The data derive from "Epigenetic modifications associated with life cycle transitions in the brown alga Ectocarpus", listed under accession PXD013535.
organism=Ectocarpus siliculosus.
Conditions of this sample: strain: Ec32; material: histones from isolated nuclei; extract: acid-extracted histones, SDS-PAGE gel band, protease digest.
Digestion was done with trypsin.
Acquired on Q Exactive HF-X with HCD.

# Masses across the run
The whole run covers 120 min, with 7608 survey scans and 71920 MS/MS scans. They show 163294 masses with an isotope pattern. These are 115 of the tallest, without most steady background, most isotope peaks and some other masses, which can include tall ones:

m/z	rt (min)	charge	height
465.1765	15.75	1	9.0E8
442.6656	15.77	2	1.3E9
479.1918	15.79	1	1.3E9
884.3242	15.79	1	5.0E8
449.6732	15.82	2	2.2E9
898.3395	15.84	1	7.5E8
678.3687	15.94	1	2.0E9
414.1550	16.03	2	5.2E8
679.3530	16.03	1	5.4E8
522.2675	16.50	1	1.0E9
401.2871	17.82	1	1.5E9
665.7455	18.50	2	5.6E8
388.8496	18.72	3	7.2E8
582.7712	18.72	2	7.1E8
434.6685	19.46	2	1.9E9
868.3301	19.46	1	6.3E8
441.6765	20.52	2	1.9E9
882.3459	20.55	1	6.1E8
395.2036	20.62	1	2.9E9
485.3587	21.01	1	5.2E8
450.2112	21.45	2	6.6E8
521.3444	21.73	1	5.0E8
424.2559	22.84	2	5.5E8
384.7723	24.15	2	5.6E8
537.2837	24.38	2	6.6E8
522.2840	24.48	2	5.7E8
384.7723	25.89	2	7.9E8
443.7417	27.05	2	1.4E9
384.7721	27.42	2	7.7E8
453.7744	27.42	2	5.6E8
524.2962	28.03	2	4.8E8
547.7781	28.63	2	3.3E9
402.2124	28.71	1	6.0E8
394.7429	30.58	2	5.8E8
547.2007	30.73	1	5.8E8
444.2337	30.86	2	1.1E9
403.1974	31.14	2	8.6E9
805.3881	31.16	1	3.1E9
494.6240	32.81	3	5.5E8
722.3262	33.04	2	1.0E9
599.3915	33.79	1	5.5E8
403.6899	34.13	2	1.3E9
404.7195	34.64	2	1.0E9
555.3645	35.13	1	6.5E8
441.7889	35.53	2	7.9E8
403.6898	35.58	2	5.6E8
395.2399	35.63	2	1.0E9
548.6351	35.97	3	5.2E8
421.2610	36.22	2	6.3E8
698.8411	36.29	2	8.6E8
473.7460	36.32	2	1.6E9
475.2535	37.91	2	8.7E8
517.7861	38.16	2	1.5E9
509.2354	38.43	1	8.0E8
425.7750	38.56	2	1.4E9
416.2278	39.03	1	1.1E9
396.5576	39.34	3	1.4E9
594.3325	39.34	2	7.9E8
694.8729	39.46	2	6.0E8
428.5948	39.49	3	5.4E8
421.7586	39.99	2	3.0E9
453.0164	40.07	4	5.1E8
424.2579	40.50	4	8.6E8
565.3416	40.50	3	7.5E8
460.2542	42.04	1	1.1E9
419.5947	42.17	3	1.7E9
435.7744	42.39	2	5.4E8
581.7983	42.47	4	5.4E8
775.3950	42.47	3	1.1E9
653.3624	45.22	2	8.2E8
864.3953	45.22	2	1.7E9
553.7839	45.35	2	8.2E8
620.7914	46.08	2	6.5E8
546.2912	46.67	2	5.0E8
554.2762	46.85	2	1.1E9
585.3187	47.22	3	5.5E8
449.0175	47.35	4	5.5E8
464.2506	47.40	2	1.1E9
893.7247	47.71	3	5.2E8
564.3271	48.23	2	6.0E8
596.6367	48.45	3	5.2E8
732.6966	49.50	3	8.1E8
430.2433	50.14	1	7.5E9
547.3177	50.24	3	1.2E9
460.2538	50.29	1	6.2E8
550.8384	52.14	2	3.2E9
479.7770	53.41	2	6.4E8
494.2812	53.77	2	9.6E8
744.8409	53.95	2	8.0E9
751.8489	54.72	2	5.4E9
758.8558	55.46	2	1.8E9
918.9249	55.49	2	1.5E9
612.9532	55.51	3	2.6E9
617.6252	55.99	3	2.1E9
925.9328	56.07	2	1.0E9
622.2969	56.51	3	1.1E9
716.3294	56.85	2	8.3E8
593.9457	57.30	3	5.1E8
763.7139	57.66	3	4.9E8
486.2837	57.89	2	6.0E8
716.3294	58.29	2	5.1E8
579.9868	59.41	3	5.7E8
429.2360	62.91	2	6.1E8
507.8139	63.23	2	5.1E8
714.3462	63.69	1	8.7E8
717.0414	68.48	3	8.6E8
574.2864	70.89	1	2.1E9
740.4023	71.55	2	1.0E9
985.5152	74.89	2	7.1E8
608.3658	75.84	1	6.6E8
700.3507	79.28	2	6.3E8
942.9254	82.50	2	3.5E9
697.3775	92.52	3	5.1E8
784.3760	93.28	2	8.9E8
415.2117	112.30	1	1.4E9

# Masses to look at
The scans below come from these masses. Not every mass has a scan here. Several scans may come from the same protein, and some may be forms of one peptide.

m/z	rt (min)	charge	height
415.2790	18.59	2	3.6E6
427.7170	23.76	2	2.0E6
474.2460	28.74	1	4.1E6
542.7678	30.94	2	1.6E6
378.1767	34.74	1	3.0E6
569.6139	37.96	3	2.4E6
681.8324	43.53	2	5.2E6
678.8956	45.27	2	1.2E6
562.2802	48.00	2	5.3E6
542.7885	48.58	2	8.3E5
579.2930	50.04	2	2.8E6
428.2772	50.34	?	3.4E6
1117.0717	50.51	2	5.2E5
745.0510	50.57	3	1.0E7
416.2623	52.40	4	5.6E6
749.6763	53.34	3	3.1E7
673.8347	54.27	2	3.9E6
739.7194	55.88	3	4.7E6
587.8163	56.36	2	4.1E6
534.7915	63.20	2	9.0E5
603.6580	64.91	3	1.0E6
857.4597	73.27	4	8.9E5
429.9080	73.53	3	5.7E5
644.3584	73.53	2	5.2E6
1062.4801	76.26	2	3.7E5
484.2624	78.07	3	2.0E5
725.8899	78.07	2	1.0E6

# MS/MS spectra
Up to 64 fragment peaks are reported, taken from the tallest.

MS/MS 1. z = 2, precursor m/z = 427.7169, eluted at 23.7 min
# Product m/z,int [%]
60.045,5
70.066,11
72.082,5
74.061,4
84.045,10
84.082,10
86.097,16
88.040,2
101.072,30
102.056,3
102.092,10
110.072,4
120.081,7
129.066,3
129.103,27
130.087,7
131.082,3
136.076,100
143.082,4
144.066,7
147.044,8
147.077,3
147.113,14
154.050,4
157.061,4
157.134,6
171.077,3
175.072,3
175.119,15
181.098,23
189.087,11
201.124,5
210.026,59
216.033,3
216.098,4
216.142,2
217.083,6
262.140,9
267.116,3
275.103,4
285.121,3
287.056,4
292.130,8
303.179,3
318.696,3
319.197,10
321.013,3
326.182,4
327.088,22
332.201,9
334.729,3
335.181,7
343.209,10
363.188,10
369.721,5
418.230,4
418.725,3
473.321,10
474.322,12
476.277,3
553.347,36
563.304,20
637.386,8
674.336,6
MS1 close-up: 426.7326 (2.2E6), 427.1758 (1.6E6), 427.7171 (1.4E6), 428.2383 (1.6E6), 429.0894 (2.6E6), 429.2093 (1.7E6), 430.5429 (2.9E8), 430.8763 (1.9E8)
Marked peaks: 147.11 y(1), 262.14 y(2), 363.19 y(3), 476.28 y(4), 563.30 y(5), 292.13 b(2), 129.10 y(1)-H2O, 130.09 y(1)-NH3, 674.34 y(6)-NH3, 275.10 b(2)-NH3, 60.05 Imm-S, 74.06 Imm-T, 84.05 Imm-Q-NH3, 84.08 Imm-K-NH3, 86.10 Imm-L/I, 88.04 Imm-D, 101.07 Imm-Q, 136.08 Imm-Y
Proposed peptides:
- YQSLTDK, 0.99
Protein: Heat shock protein 90 (HSP2, D7FJU9)

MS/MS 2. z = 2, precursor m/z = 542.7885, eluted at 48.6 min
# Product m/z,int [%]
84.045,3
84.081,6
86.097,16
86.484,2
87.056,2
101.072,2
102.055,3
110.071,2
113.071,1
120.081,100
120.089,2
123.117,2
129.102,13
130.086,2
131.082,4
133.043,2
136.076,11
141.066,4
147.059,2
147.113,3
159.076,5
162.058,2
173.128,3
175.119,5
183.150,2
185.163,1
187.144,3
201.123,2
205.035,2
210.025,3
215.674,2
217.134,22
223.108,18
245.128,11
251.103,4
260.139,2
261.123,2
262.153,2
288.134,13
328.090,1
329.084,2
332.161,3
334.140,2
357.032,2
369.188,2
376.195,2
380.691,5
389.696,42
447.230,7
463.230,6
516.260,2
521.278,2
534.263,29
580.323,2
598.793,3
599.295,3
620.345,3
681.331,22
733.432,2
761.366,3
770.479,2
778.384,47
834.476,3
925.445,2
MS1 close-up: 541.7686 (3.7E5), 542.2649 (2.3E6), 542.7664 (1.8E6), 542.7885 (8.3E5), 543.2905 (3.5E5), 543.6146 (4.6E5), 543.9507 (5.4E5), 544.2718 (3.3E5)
Marked peaks: 147.11 y(1), 521.28 y(4), 620.35 y(5), 733.43 y(6), 834.48 y(7), 251.10 b(2), 129.10 y(1)-H2O, 130.09 y(1)-NH3, 770.48 y(7)-CH4SO, 334.14 b(3)-H2O, 447.23 b(4)-H2O, 223.11 a(2), 84.08 Imm-K-NH3, 86.10 Imm-L/I, 87.06 Imm-N, 136.08 Imm-Y
Proposed peptides:
- SYTLVNM[Oxidation]LK, 0.90
Protein: Eukaryotic translation initiation factor 3 subunit E (EIF3e, D7G8N1)
Likely also present: GTFPFSANSR, charge 2, m/z 542.26; its peaks: 159.08 b(2), 175.12 y(1), 262.15 y(2), 376.20 y(3), 534.26 y(5), 681.33 y(6), 778.38 y(7)

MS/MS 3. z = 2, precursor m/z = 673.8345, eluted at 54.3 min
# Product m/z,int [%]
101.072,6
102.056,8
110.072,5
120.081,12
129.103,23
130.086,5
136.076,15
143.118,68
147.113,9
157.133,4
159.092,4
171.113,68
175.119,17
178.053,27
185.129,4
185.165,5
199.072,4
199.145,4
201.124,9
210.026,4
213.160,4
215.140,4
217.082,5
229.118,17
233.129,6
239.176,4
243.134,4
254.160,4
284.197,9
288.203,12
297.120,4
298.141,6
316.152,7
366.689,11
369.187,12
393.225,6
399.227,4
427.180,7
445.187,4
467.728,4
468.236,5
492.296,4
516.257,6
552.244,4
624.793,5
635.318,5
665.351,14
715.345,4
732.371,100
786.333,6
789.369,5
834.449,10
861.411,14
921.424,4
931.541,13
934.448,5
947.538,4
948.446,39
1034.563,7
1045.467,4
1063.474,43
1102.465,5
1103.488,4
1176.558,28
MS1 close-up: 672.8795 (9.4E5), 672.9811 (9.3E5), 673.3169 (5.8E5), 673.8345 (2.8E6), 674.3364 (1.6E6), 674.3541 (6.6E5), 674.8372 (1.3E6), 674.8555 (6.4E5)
Marked peaks: 175.12 y(1), 288.20 y(2), 635.32 y(5), 732.37 y(6), 366.69 y(6)++, 861.41 y(7), 948.45 y(8), 1063.47 y(9), 1176.56 y(10), 171.11 b(2), 284.20 b(3), 399.23 b(4), 715.35 y(6)-NH3, 1045.47 y(9)-H2O, 143.12 a(2), 185.17 VL-CO internal, 199.07 SE-H2O internal, 201.12 LD-CO internal, 213.16 VL internal, 215.14 EI-CO internal, 217.08 SE internal, 229.12 LD internal, 243.13 EI internal, 298.14 LDS-H2O internal, 316.15 LDS internal, 102.06 Imm-E
Proposed peptides:
- AVLDSEPSMEIR, 0.99
Protein: Heat shock protein 90 (HSP2, D7FJU9)
Likely also present: QGQSLNEVVFAR, charge 2, m/z 674.35; its peaks: 393.23 y(3), 492.30 y(4), 834.45 y(7), 1034.56 y(9)

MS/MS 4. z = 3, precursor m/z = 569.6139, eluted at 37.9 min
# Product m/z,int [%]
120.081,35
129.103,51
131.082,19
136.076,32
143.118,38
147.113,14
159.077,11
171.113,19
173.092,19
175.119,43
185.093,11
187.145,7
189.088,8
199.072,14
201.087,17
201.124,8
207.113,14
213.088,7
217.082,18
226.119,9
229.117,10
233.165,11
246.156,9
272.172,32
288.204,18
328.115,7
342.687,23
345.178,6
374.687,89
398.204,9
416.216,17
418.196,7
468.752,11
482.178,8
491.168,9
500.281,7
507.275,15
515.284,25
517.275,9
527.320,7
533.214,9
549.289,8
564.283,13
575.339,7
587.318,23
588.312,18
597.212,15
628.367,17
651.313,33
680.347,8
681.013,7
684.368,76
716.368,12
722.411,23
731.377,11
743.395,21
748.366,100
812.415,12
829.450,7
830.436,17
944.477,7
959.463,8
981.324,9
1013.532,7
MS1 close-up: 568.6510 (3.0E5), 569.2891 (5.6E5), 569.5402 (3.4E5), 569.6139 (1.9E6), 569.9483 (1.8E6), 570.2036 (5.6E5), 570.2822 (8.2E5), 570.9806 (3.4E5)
Marked peaks: 175.12 y(1), 288.20 y(2), 564.28 y(4), 651.31 y(5), 748.37 y(6), 374.69 y(6)++, 217.08 b(2), 345.18 b(3), 173.09 b(3)++, 416.22 b(4), 515.28 b(5), 628.37 b(6), 743.40 b(7), 959.46 b(9), 500.28 y(4)-CH4SO, 587.32 y(5)-CH4SO, 684.37 y(6)-CH4SO, 342.69 y(6)-CH4SO++, 199.07 b(2)-H2O, 398.20 b(4)-H2O, 812.42 b(8)-H2O, 189.09 a(2), 143.12 AV-CO internal, 171.11 AV internal, 185.09 PS internal, 201.12 LD-CO internal, 229.12 LD internal
Proposed peptides:
- TDKAVLDSEPSM[Oxidation]EIR, 0.99
Protein: Heat shock protein 90 (HSP2, D7FJU9)

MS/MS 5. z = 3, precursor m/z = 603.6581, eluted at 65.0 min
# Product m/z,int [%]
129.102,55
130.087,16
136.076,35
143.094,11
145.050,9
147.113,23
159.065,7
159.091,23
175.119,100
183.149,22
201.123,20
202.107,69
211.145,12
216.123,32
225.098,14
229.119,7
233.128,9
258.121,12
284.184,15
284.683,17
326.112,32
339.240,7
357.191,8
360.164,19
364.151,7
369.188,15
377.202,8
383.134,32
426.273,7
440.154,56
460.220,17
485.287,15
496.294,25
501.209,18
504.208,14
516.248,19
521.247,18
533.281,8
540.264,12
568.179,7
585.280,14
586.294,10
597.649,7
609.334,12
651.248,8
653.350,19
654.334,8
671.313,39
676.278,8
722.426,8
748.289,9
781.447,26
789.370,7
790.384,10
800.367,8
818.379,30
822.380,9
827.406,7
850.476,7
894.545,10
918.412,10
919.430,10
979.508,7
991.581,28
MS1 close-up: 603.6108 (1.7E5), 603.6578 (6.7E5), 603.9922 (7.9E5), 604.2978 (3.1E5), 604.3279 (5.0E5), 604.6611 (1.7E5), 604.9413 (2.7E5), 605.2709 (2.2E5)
Marked peaks: 147.11 y(1), 377.20 y(3), 540.26 y(4), 653.35 y(5), 781.45 y(6), 991.58 y(8), 496.29 y(8)++, 225.10 b(2), 501.21 b(4), 671.31 b(6), 818.38 b(7), 129.10 y(1)-H2O, 130.09 y(1)-NH3, 800.37 b(7)-H2O, 790.38 a(7), 597.65 precursor-H2O+++, 339.24 PIK internal, 364.15 SEF internal, 136.08 Imm-Y
Proposed peptides:
- HSEFIGFPIKLYTEK, 0.99
Protein: Heat shock protein 90 (HSP2, D7FJU9)

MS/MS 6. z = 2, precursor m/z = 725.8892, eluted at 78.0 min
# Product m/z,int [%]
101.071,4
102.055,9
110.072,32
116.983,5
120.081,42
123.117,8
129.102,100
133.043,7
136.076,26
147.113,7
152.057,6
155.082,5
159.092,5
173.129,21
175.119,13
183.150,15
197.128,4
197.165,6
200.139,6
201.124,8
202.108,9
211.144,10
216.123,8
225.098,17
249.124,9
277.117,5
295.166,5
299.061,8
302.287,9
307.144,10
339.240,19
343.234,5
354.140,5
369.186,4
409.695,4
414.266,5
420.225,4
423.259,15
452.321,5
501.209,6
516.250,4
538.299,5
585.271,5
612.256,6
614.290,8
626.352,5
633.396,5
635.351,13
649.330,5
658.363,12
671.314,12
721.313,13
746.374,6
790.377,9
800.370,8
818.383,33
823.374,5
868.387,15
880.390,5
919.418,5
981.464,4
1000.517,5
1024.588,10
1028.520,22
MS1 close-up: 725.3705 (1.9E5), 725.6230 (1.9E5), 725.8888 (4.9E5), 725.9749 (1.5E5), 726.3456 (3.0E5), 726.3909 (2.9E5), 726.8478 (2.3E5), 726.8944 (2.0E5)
Compared with scan 5, the neutral mass is about 358.19 Da lighter. Recurring here: scan 5's b(2), b(4), b(6) and b(7). Moved by the same mass: that scan's y(5) to 295.17 (y(2) here), y(6) to 423.26 (y(3) here), y(8) to 633.40 (y(5) here).
Marked peaks: 295.17 y(2), 423.26 y(3), 633.40 y(5), 225.10 b(2), 354.14 b(3), 501.21 b(4), 614.29 b(5), 671.31 b(6), 818.38 b(7), 409.70 b(7)++, 1028.52 b(9), 635.35 b(11)++, 800.37 b(7)-H2O, 626.35 b(11)-H2O++, 1000.52 a(9), 339.24 PIK internal, 452.32 PIKL internal, 102.06 Imm-E, 110.07 Imm-H, 120.08 Imm-F, 136.08 Imm-Y
Proposed peptides:
- HSEFIGFPIKLY, 0.99
Protein: Heat shock protein 90 (HSP2, D7FJU9)

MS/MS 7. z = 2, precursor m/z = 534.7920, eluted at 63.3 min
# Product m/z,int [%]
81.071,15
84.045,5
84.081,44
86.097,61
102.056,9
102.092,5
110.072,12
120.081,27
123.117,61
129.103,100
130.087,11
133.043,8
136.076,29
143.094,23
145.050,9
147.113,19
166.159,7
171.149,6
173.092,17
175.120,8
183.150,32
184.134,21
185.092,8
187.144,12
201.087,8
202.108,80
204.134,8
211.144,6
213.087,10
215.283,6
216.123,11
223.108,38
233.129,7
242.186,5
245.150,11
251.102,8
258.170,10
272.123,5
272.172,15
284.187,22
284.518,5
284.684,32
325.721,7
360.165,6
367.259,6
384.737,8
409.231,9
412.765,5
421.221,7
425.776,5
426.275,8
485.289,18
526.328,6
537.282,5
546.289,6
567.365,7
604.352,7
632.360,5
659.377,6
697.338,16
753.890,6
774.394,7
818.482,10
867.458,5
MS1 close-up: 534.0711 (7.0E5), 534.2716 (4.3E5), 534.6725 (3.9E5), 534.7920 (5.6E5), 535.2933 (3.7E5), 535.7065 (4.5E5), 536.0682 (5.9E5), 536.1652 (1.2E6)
Relative to scan 2, the neutral mass is about 15.99 Da lighter. The peaks in common include scan 2's b(2) and y(1). Moved by the same mass: that scan's y(5) to 604.35, y(7) to 818.48.
Marked peaks: 147.11 y(1), 604.35 y(5), 818.48 y(7), 251.10 b(2), 129.10 y(1)-H2O, 130.09 y(1)-NH3, 242.19 y(2)-H2O, 546.29 b(5)-H2O, 223.11 a(2), 84.08 Imm-K-NH3, 86.10 Imm-L/I, 136.08 Imm-Y
Proposed peptides:
- SYTLVNMLK, 0.90
Protein: Eukaryotic translation initiation factor 3 subunit E (EIF3e, D7G8N1)

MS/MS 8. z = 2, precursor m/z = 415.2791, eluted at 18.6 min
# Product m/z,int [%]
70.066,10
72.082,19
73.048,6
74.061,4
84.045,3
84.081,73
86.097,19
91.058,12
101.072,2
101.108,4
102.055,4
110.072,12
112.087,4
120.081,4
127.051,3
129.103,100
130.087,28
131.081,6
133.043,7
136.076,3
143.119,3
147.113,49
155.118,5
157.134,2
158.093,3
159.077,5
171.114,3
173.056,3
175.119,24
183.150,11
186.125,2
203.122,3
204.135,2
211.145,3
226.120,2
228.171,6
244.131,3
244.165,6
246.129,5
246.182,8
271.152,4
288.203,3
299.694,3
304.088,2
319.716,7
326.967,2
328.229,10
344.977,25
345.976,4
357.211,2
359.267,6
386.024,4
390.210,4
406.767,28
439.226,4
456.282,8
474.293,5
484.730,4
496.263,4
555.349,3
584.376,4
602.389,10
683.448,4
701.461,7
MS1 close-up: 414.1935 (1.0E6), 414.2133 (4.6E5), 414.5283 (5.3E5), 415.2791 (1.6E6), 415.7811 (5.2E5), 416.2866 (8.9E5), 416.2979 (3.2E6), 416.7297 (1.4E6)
Marked peaks: 147.11 y(1), 246.18 y(2), 359.27 y(3), 474.29 y(4), 602.39 y(5), 701.46 y(6), 228.17 b(2), 584.38 b(5), 683.45 b(6), 129.10 y(1)-H2O, 130.09 y(1)-NH3, 456.28 y(4)-H2O, 211.15 b(2)-NH3, 101.11 a(1), 406.77 precursor-NH3++, 357.21 KDL internal, 72.08 Imm-V, 84.08 Imm-K-NH3, 86.10 Imm-L/I
Proposed peptides:
- KVKDLVK, 0.99
Protein: Heat shock protein 90 (HSP2, D7FJU9)

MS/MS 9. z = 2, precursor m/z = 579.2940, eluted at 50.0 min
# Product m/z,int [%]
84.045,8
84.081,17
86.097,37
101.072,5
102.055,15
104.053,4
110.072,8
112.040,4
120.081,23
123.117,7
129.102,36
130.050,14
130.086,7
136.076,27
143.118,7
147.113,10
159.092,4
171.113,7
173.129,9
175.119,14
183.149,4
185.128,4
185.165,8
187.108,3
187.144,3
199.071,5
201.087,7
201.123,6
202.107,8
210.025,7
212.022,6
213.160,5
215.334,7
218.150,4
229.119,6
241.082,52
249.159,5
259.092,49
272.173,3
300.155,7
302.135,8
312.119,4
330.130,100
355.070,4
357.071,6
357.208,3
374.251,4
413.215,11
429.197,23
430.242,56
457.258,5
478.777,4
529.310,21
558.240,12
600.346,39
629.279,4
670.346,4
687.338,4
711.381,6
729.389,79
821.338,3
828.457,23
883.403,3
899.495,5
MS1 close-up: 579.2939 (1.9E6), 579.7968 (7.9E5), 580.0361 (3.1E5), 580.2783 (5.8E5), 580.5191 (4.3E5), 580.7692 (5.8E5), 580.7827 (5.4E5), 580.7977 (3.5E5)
Marked peaks: 175.12 y(1), 430.24 y(4), 529.31 y(5), 600.35 y(6), 729.39 y(7), 828.46 y(8), 899.50 y(9), 130.05 b(1), 259.09 b(2), 330.13 b(3), 429.20 b(4), 558.24 b(5), 629.28 b(6), 413.22 y(4)-NH3, 711.38 y(7)-H2O, 241.08 b(2)-H2O, 312.12 b(3)-H2O, 102.06 a(1), 302.14 a(3), 143.12 AV-CO internal, 171.11 AV internal, 201.09 EA internal, 201.12 VE-CO internal, 229.12 VE internal, 300.16 EAV internal, 84.05 Imm-E-H2O
Proposed peptides:
- [Acetyl]-SEAVEAVPASR, 0.99
Protein: Eukaryotic translation initiation factor 3 subunit E (EIF3e, D7G8N1)

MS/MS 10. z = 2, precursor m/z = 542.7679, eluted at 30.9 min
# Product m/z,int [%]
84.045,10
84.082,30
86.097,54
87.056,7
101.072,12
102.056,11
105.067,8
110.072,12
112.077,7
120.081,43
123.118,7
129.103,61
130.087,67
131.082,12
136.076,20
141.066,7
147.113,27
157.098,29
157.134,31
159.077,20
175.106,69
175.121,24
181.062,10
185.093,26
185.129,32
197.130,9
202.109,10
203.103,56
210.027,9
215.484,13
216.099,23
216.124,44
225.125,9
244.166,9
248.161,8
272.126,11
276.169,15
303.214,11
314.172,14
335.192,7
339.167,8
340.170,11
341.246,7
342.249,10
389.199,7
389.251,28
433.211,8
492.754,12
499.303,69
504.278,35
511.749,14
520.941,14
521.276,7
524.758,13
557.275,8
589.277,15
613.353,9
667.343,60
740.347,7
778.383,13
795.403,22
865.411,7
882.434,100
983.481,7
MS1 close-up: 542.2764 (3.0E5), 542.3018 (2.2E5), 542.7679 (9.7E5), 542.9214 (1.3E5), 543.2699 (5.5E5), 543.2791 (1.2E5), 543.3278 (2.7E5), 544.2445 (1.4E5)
Marked peaks: 175.12 y(1), 276.17 y(2), 389.25 y(3), 504.28 y(4), 667.34 y(5), 795.40 y(6), 882.43 y(7), 983.48 y(8), 203.10 b(2), 778.38 y(6)-NH3, 389.20 y(6)-H2O++, 865.41 y(7)-NH3, 433.21 y(7)-NH3++, 185.09 b(2)-H2O, 272.13 b(3)-H2O, 175.11 a(2), 216.10 SQ internal, 84.05 Imm-Q-NH3, 86.10 Imm-L/I, 101.07 Imm-Q, 136.08 Imm-Y
Proposed peptides:
- TTSQYDLTR, 0.99
Protein: Eukaryotic translation initiation factor 3 subunit E (EIF3e, D7G8N1)

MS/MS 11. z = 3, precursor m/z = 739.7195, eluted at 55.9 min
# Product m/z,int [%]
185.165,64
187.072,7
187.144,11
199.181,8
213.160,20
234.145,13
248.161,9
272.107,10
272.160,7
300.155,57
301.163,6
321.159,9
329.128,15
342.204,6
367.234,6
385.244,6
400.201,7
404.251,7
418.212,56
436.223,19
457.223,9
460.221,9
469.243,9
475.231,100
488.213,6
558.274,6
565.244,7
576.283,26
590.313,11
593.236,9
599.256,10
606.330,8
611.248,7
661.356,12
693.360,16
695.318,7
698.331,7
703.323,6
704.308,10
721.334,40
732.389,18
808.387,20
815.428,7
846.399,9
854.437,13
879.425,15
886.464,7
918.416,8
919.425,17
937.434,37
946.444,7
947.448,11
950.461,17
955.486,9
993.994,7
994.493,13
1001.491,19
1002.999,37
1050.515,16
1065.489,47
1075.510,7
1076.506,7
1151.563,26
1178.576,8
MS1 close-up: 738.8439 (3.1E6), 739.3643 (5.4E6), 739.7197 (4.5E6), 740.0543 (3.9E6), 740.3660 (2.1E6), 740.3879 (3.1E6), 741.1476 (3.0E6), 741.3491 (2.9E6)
Marked peaks: 248.16 y(2), 436.22 y(4), 606.33 y(6), 693.36 y(7), 808.39 y(8), 937.43 y(9), 1050.52 y(10), 1151.56 y(11), 576.28 y(11)++, 1003.00 y(19)++, 213.16 b(2), 418.21 y(4)-H2O, 919.43 y(9)-H2O, 993.99 y(19)-H2O++, 994.49 y(19)-NH3++, 185.17 a(2)
Proposed peptides:
- VIPDKANNTLTIEDSGIGMTK, 0.90
Protein: Heat shock protein 90 (HSP2, D7FJU9)

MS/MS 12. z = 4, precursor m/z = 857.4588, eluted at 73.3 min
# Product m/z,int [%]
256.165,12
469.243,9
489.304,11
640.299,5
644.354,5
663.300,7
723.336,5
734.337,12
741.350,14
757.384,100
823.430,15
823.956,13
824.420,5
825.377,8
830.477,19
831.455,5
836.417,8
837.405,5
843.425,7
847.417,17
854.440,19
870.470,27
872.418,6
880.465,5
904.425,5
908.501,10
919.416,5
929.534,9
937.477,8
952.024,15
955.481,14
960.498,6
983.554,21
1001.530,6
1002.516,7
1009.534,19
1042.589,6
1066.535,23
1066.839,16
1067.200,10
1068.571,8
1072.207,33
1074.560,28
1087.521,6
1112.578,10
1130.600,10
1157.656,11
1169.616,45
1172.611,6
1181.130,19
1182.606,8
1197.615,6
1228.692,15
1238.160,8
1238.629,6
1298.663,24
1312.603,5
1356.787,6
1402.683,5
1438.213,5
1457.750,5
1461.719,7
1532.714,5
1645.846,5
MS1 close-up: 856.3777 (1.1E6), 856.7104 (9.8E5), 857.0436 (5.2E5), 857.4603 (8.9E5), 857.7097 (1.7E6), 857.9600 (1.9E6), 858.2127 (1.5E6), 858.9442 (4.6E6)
Marked peaks: 489.30 y(5), 830.48 y(8), 929.53 y(9), 1157.66 y(11), 1228.69 y(12), 1356.79 y(13), 908.50 y(18)++, 952.02 y(19)++, 1009.53 y(20)++, 1130.60 y(22)++, 1181.13 y(23)++, 1001.53 y(29)+++, 757.38 b(22)+++, 1172.61 y(23)-NH3++
Proposed peptides:
- VIPDKANNTLTIEDSGIGMTKADLVNNLGTIAK, 0.90
Protein: Heat shock protein 90 (HSP2, D7FJU9)

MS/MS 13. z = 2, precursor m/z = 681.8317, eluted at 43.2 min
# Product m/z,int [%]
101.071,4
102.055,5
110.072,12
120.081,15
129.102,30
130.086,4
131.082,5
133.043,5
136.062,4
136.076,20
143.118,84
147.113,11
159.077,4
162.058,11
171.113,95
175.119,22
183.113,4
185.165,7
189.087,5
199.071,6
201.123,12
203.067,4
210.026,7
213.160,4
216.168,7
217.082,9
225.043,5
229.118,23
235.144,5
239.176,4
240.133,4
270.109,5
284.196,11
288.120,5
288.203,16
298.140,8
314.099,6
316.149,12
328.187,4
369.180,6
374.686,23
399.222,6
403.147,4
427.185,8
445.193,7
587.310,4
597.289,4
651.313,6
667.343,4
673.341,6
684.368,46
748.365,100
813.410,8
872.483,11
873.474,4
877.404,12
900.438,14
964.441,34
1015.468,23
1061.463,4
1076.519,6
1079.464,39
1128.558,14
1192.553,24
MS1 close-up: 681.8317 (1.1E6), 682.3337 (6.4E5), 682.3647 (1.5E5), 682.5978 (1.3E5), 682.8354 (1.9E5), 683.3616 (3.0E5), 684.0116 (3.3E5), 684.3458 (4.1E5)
Relative to scan 3, this peptide measures about 15.99 Da heavier. The peaks in common include scan 3's b(2), b(3), b(4), y(1) and y(2). Shifted by that mass, divided by the ion's charge: scan 3's y(5) to 651.31, y(6) to 748.37, y(6)++ to 374.69, y(7) to 877.40, y(8) to 964.44.
Marked peaks: 175.12 y(1), 288.20 y(2), 651.31 y(5), 748.37 y(6), 374.69 y(6)++, 877.40 y(7), 964.44 y(8), 1079.46 y(9), 1192.55 y(10), 171.11 b(2), 284.20 b(3), 399.22 b(4), 587.31 y(5)-CH4SO, 684.37 y(6)-CH4SO, 813.41 y(7)-CH4SO, 900.44 y(8)-CH4SO, 1015.47 y(9)-CH4SO, 1061.46 y(9)-H2O, 1128.56 y(10)-CH4SO, 597.29 b(6)-H2O, 143.12 a(2), 185.17 VL-CO internal, 189.09 SE-CO internal, 199.07 SE-H2O internal, 201.12 LD-CO internal, 203.07 DS internal, 213.16 VL internal, 217.08 SE internal, 229.12 LD internal, 298.14 LDS-H2O internal, 316.15 LDS internal, 328.19 VLD internal, 445.19 LDSE internal, 102.06 Imm-E
Proposed peptides:
- AVLDSEPSM[Oxidation]EIR, 0.99
Protein: Heat shock protein 90 (HSP2, D7FJU9)

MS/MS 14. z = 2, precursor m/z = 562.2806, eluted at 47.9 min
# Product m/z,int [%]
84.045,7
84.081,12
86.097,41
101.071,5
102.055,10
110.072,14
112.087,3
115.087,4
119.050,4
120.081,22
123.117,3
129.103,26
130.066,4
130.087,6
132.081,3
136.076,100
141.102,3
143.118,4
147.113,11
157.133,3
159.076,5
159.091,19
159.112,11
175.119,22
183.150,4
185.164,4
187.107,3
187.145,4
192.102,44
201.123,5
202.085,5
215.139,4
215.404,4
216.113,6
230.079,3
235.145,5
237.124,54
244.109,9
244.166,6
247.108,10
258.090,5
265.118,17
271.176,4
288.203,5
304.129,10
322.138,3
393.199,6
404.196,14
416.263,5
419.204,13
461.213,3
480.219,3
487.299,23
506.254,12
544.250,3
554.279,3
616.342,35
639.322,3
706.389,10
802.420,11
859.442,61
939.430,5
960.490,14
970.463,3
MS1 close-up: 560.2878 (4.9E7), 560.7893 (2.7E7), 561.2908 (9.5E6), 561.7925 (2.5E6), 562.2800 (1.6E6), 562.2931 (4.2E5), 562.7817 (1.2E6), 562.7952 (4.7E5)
Marked peaks: 175.12 y(1), 288.20 y(2), 416.26 y(3), 487.30 y(4), 616.34 y(5), 802.42 y(6), 859.44 y(7), 960.49 y(8), 265.12 b(2), 322.14 b(3), 271.18 y(2)-NH3, 393.20 y(6)-NH3++, 247.11 b(2)-H2O, 304.13 b(3)-H2O, 237.12 a(2), 159.08 TG internal, 216.11 GW-CO internal, 244.11 GW internal, 84.05 Imm-E-H2O, 86.10 Imm-L/I, 101.07 Imm-Q, 102.06 Imm-E, 112.09 Imm-R-NH3, 136.08 Imm-Y, 159.09 Imm-W
Proposed peptides:
- YTGWEAQIR, 0.99
Protein: Uncharacterized protein (Esi_0000_0489, D8LBJ5)

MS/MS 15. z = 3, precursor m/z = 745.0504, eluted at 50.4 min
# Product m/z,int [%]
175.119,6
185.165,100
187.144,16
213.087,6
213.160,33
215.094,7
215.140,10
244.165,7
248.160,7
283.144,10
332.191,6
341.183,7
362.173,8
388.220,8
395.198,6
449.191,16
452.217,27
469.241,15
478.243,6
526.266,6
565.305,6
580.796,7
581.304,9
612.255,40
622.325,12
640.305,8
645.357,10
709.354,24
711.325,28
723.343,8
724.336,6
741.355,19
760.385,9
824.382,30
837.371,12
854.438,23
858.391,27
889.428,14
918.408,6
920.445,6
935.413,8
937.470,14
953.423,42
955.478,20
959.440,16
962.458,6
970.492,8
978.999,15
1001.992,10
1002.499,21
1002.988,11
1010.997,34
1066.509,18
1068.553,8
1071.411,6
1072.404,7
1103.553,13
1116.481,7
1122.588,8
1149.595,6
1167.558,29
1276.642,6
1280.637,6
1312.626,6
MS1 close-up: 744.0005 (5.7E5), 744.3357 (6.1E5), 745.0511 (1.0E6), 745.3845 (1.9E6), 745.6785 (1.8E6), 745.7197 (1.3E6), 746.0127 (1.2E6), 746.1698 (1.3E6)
Compared with scan 11, the neutral mass is about 15.99 Da heavier. The peaks in common include scan 11's b(2) and y(2). Shifted by that mass: that scan's y(4) to 452.22, y(6) to 622.33, y(7) to 709.35, y(8) to 824.38, y(9) to 953.42.
Marked peaks: 248.16 y(2), 395.20 y(3), 452.22 y(4), 565.31 y(5), 622.33 y(6), 709.35 y(7), 824.38 y(8), 953.42 y(9), 1066.51 y(10), 1167.56 y(11), 1280.64 y(12), 1011.00 y(19)++, 213.16 b(2), 388.22 y(4)-CH4SO, 645.36 y(7)-CH4SO, 760.39 y(8)-CH4SO, 889.43 y(9)-CH4SO, 935.41 y(9)-H2O, 1103.55 y(11)-CH4SO, 979.00 y(19)-CH4SO++, 1001.99 y(19)-H2O++, 185.17 a(2), 187.14 TL-CO internal, 213.09 PD internal, 215.14 TL internal, 341.18 PDK internal, 526.27 PDKAN internal, 640.31 PDKANN internal, 1002.50 y(19)-H2O++ 13C
Proposed peptides:
- VIPDKANNTLTIEDSGIGM[Oxidation]TK, 0.99
Protein: Heat shock protein 90 (HSP2, D7FJU9)

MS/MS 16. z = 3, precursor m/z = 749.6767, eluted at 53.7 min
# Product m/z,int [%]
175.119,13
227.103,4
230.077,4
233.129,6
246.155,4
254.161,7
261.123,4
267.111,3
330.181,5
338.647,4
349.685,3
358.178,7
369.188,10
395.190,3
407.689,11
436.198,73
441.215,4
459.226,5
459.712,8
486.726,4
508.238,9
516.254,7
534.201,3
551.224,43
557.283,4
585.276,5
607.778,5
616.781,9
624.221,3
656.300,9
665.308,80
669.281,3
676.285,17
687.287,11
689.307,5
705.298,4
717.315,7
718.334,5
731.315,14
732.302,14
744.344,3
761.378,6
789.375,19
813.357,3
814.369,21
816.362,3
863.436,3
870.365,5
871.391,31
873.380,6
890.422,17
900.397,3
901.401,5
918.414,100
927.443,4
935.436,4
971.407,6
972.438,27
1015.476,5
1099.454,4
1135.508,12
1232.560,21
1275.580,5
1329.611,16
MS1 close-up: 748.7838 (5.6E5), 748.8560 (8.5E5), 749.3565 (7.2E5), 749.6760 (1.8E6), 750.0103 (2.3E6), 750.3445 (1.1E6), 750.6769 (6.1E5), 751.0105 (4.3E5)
Marked peaks: -
Proposed peptides: unknown

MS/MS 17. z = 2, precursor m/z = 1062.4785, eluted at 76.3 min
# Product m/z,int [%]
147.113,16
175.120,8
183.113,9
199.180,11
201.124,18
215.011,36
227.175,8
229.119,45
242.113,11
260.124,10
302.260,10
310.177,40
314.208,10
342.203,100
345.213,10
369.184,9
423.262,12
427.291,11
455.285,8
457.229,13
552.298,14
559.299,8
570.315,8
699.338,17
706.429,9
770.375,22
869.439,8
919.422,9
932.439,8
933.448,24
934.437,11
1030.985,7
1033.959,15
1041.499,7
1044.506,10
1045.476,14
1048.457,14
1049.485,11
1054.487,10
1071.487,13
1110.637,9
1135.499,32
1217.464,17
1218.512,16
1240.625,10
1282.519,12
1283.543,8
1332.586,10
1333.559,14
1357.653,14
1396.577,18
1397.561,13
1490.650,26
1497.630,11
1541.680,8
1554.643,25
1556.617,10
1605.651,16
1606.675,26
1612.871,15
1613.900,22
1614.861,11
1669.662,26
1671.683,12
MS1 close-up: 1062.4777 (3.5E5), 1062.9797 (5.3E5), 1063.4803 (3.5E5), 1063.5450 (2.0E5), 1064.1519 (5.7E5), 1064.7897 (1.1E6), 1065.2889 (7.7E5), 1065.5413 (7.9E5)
Marked peaks: 147.11 y(1), 310.18 y(2), 423.26 y(3), 552.30 y(4), 699.34 y(5), 770.38 y(6), 933.45 y(7), 1048.46 y(8), 1135.50 y(9), 1282.52 y(10), 1396.58 y(11), 1497.63 y(12), 1554.64 y(13), 1669.66 y(14), 229.12 b(2), 342.20 b(3), 455.29 b(4), 570.32 b(5), 869.44 y(7)-CH4SO, 1332.59 y(11)-CH4SO, 1490.65 y(13)-CH4SO, 201.12 a(2), 314.21 a(3), 427.29 a(4), 199.18 LL-CO internal, 227.18 LL internal, 457.23 DLLD internal
Proposed peptides:
- LDLLDGTNM[Oxidation]SDYAM[Oxidation]EIYK, 0.99
Protein: Eukaryotic translation initiation factor 3 subunit E (EIF3e, D7G8N1)

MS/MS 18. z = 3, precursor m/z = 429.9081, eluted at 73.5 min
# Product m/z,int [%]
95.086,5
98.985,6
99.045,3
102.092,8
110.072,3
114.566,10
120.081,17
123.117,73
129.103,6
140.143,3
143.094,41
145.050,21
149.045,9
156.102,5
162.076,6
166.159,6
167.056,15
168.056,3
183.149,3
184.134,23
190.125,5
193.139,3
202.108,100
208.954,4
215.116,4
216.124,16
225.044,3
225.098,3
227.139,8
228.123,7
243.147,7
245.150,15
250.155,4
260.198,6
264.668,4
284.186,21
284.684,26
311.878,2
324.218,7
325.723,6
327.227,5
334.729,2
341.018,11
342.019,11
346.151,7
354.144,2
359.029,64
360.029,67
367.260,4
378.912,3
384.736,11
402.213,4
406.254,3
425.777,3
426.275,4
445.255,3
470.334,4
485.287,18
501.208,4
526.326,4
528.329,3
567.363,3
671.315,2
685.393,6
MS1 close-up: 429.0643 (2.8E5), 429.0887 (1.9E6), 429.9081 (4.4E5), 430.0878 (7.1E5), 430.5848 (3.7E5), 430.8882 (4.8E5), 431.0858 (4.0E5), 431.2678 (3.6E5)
Marked peaks: 260.20 y(2), 470.33 y(4), 225.10 b(2), 354.14 b(3), 501.21 b(4), 671.32 b(6), 110.07 Imm-H, 120.08 Imm-F
Proposed peptides:
- HSEFIGFPIKL, 0.50
Protein: Heat shock protein 90 (HSP2, D7FJU9), if the peptide is right

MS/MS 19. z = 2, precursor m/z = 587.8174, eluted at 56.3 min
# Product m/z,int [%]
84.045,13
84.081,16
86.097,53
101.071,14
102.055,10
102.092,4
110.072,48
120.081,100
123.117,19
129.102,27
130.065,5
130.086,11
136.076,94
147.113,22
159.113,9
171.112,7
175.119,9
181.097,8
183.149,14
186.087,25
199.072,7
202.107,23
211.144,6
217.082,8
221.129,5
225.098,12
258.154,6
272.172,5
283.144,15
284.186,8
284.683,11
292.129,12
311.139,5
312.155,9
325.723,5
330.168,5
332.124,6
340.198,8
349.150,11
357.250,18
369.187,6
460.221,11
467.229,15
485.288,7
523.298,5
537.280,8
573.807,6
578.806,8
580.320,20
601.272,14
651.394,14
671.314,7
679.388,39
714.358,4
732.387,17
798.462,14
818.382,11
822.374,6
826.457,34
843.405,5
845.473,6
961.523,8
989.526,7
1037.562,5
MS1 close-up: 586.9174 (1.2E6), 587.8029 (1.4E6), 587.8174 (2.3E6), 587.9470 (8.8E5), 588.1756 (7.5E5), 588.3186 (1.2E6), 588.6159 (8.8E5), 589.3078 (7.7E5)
Compared with scan 6, this peptide measures about 276.14 Da lighter. The peaks in common include scan 6's b(2), b(6) and b(7). Moved by the same mass: scan 6's y(3) to 147.11 (y(1) here), y(5) to 357.25 (y(3) here).
Marked peaks: 147.11 y(1), 357.25 y(3), 1037.56 y(9), 225.10 b(2), 671.31 b(6), 818.38 b(7), 129.10 y(1)-H2O, 130.09 y(1)-NH3, 578.81 precursor-H2O++, 84.05 Imm-E-H2O, 84.08 Imm-K-NH3, 86.10 Imm-L/I, 102.06 Imm-E, 110.07 Imm-H, 120.08 Imm-F
Proposed peptides:
- HSEFIGFPIK, 0.99
Protein: Heat shock protein 90 (HSP2, D7FJU9)

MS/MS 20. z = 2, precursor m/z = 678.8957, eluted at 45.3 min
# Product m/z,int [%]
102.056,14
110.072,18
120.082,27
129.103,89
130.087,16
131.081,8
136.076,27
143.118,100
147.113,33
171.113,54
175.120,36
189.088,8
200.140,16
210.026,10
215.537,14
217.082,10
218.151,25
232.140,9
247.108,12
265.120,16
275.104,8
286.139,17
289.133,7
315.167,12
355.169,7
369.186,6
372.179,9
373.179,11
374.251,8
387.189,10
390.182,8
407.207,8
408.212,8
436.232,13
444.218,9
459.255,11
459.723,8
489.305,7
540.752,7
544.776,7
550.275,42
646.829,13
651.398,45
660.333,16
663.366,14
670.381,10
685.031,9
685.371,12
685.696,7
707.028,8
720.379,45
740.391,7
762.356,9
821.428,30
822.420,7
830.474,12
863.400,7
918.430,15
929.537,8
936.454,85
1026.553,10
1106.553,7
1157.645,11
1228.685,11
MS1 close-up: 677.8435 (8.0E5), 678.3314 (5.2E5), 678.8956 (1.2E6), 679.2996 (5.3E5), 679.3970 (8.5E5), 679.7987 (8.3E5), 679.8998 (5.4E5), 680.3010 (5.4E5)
Relative to scan 12, this peptide measures about 2070.03 Da lighter. The peaks in common include scan 12's y(5), y(8), y(9), y(11) and y(12).
Marked peaks: 147.11 y(1), 218.15 y(2), 489.31 y(5), 830.47 y(8), 929.54 y(9), 1157.65 y(11), 1228.69 y(12), 200.14 b(2), 315.17 b(3), 1026.55 b(10), 129.10 y(1)-H2O, 130.09 y(1)-NH3, 670.38 precursor-NH3++
Proposed peptides:
- KADLVNNLGTIAK, 0.90
Protein: Heat shock protein 90 (HSP2, D7FJU9)

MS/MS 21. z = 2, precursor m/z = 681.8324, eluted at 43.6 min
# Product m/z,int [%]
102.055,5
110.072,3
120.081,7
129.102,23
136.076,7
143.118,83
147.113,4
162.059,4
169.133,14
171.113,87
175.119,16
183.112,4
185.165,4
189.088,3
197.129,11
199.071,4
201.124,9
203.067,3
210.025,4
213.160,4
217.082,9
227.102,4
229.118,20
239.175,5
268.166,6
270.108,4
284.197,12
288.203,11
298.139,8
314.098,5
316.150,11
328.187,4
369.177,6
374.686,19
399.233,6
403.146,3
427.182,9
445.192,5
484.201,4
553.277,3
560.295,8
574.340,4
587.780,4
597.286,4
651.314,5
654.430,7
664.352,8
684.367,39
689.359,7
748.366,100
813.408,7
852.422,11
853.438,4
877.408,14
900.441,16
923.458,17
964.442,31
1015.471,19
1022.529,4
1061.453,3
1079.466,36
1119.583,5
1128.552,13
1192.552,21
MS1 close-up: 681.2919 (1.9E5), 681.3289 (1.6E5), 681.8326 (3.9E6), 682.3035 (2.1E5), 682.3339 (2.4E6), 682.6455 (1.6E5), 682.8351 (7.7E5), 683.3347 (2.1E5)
Same precursor as scan 13 and at about the same time. Recurring here: scan 13's y(2), y(5), y(6), y(6)++, y(7), y(8), y(9) and y(10).
Marked peaks: 175.12 y(1), 288.20 y(2), 651.31 y(5), 748.37 y(6), 374.69 y(6)++, 877.41 y(7), 964.44 y(8), 1079.47 y(9), 1192.55 y(10), 171.11 b(2), 284.20 b(3), 399.23 y(3)-H2O, 684.37 y(6)-CH4SO, 813.41 y(7)-CH4SO, 900.44 y(8)-CH4SO, 1015.47 y(9)-CH4SO, 1061.45 y(9)-H2O, 1128.55 y(10)-CH4SO, 587.78 y(10)-H2O++, 597.29 b(6)-H2O, 143.12 a(2), 185.17 VL-CO internal, 189.09 SE-CO internal, 199.07 SE-H2O internal, 201.12 LD-CO internal, 203.07 DS internal, 213.16 VL internal, 217.08 SE internal, 227.10 EP internal, 229.12 LD internal, 298.14 LDS-H2O internal, 316.15 LDS internal, 328.19 VLD internal, 445.19 LDSE internal, 102.06 Imm-E
Proposed peptides:
- AVLDSEPSM[Oxidation]EIR, 0.99
Protein: Heat shock protein 90 (HSP2, D7FJU9)

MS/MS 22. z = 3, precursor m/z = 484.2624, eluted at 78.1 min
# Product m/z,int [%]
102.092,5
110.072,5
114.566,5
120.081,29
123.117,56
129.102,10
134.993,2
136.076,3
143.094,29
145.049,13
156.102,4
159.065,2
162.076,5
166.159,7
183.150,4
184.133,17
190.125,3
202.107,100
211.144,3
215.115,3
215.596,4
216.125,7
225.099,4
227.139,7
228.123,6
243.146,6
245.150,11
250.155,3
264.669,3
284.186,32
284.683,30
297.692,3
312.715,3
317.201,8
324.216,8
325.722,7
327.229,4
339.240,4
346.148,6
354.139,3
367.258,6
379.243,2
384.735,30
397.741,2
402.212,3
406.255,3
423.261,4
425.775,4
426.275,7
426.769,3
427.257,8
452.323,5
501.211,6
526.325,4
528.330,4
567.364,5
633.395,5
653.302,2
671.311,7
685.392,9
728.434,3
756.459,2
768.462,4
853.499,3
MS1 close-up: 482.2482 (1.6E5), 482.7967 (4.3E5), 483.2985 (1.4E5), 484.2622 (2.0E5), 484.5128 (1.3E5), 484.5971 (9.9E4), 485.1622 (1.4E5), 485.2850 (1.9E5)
The same neutral mass as scan 6, at another charge and at about the same time. Recurring here: scan 6's b(2), b(3), b(4), b(6), y(3) and y(5).
Marked peaks: 423.26 y(3), 633.40 y(5), 317.20 y(5)++, 225.10 b(2), 354.14 b(3), 501.21 b(4), 671.31 b(6), 653.30 b(6)-H2O, 110.07 Imm-H, 120.08 Imm-F, 136.08 Imm-Y
Proposed peptides:
- HSEFIGFPIKLY, 0.70
Protein: Heat shock protein 90 (HSP2, D7FJU9), if the peptide is right

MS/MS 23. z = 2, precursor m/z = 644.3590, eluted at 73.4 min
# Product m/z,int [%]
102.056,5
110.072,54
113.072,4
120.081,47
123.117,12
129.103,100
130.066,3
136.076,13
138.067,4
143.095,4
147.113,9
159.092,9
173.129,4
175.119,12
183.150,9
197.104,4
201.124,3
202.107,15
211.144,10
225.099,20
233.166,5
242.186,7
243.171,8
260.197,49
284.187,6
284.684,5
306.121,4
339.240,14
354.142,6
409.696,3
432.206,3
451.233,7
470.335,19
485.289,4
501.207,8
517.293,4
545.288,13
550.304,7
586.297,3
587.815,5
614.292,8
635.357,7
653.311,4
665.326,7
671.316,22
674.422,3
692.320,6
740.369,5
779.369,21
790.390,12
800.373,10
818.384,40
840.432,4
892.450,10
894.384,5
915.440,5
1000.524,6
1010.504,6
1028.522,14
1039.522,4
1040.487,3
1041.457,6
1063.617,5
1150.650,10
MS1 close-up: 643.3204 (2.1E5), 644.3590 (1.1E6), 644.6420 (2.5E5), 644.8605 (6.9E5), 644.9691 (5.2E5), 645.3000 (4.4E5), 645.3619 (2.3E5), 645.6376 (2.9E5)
Compared with scan 19, the neutral mass is about 113.08 Da heavier. The peaks in common include scan 19's b(2), b(6) and b(7). Moved by the same mass: that scan's y(1) to 260.20 (y(2) here), y(3) to 470.34 (y(4) here), y(9) to 1150.65 (y(10) here).
Marked peaks: 260.20 y(2), 470.34 y(4), 674.42 y(6), 1063.62 y(9), 1150.65 y(10), 225.10 b(2), 354.14 b(3), 501.21 b(4), 614.29 b(5), 671.32 b(6), 818.38 b(7), 409.70 b(7)++, 915.44 b(8), 1028.52 b(9), 242.19 y(2)-H2O, 243.17 y(2)-NH3, 653.31 b(6)-H2O, 800.37 b(7)-H2O, 1010.50 b(9)-H2O, 197.10 a(2), 586.30 a(5), 790.39 a(7), 1000.52 a(9), 635.36 precursor-H2O++, 183.15 PI-CO internal, 211.14 PI internal, 339.24 PIK internal, 102.06 Imm-E, 110.07 Imm-H, 120.08 Imm-F
Proposed peptides:
- HSEFIGFPIKL, 0.99
Protein: Heat shock protein 90 (HSP2, D7FJU9)

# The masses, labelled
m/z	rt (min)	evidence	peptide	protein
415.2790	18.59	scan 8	KVKDLVK	HSP2
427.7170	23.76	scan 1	YQSLTDK	HSP2
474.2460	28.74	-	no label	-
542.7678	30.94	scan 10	TTSQYDLTR	EIF3e
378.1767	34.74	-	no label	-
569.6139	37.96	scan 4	TDKAVLDSEPSM[Oxidation]EIR	HSP2
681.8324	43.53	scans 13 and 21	AVLDSEPSM[Oxidation]EIR	HSP2
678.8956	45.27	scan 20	KADLVNNLGTIAK	HSP2
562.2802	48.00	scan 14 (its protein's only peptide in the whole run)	YTGWEAQIR	Uncharacterized protein (D8LBJ5) (rests on one peptide)
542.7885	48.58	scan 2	SYTLVNM[Oxidation]LK	EIF3e
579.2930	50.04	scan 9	[Acetyl]-SEAVEAVPASR	EIF3e
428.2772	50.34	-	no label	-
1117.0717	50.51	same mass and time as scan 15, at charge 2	VIPDKANNTLTIEDSGIGM[Oxidation]TK	HSP2
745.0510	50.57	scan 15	VIPDKANNTLTIEDSGIGM[Oxidation]TK	HSP2
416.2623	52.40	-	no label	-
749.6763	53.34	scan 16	no label	-
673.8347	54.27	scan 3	AVLDSEPSMEIR	HSP2
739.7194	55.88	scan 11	VIPDKANNTLTIEDSGIGMTK	HSP2
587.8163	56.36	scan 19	HSEFIGFPIK	HSP2
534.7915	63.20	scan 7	SYTLVNMLK	EIF3e
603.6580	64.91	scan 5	HSEFIGFPIKLYTEK	HSP2
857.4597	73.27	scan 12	VIPDKANNTLTIEDSGIGMTKADLVNNLGTIAK	HSP2
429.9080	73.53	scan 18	HSEFIGFPIKL (only a guess)	HSP2, if the peptide is right
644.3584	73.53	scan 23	HSEFIGFPIKL	HSP2
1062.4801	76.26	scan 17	LDLLDGTNM[Oxidation]SDYAM[Oxidation]EIYK	EIF3e
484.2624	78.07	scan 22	HSEFIGFPIKLY (uncertain)	HSP2, if the peptide is right
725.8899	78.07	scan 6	HSEFIGFPIKLY	HSP2

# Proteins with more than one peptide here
- Scans 1, 3, 4, 5, 6, 8, 11, 12, 13, 15, 19, 20, 21 and 23: 11 peptides of Heat shock protein 90 (HSP2, D7FJU9). These scans cover residues 56-107, 199-205 and 207-221 of its 713 residues. Scans 18 and 22 may belong here too.
- Scans 2, 7, 9, 10 and 17: 4 peptides of Eukaryotic translation initiation factor 3 subunit E (EIF3e, D7G8N1). These scans cover residues 2-21, 55-72 and 451-459 of its 538 residues.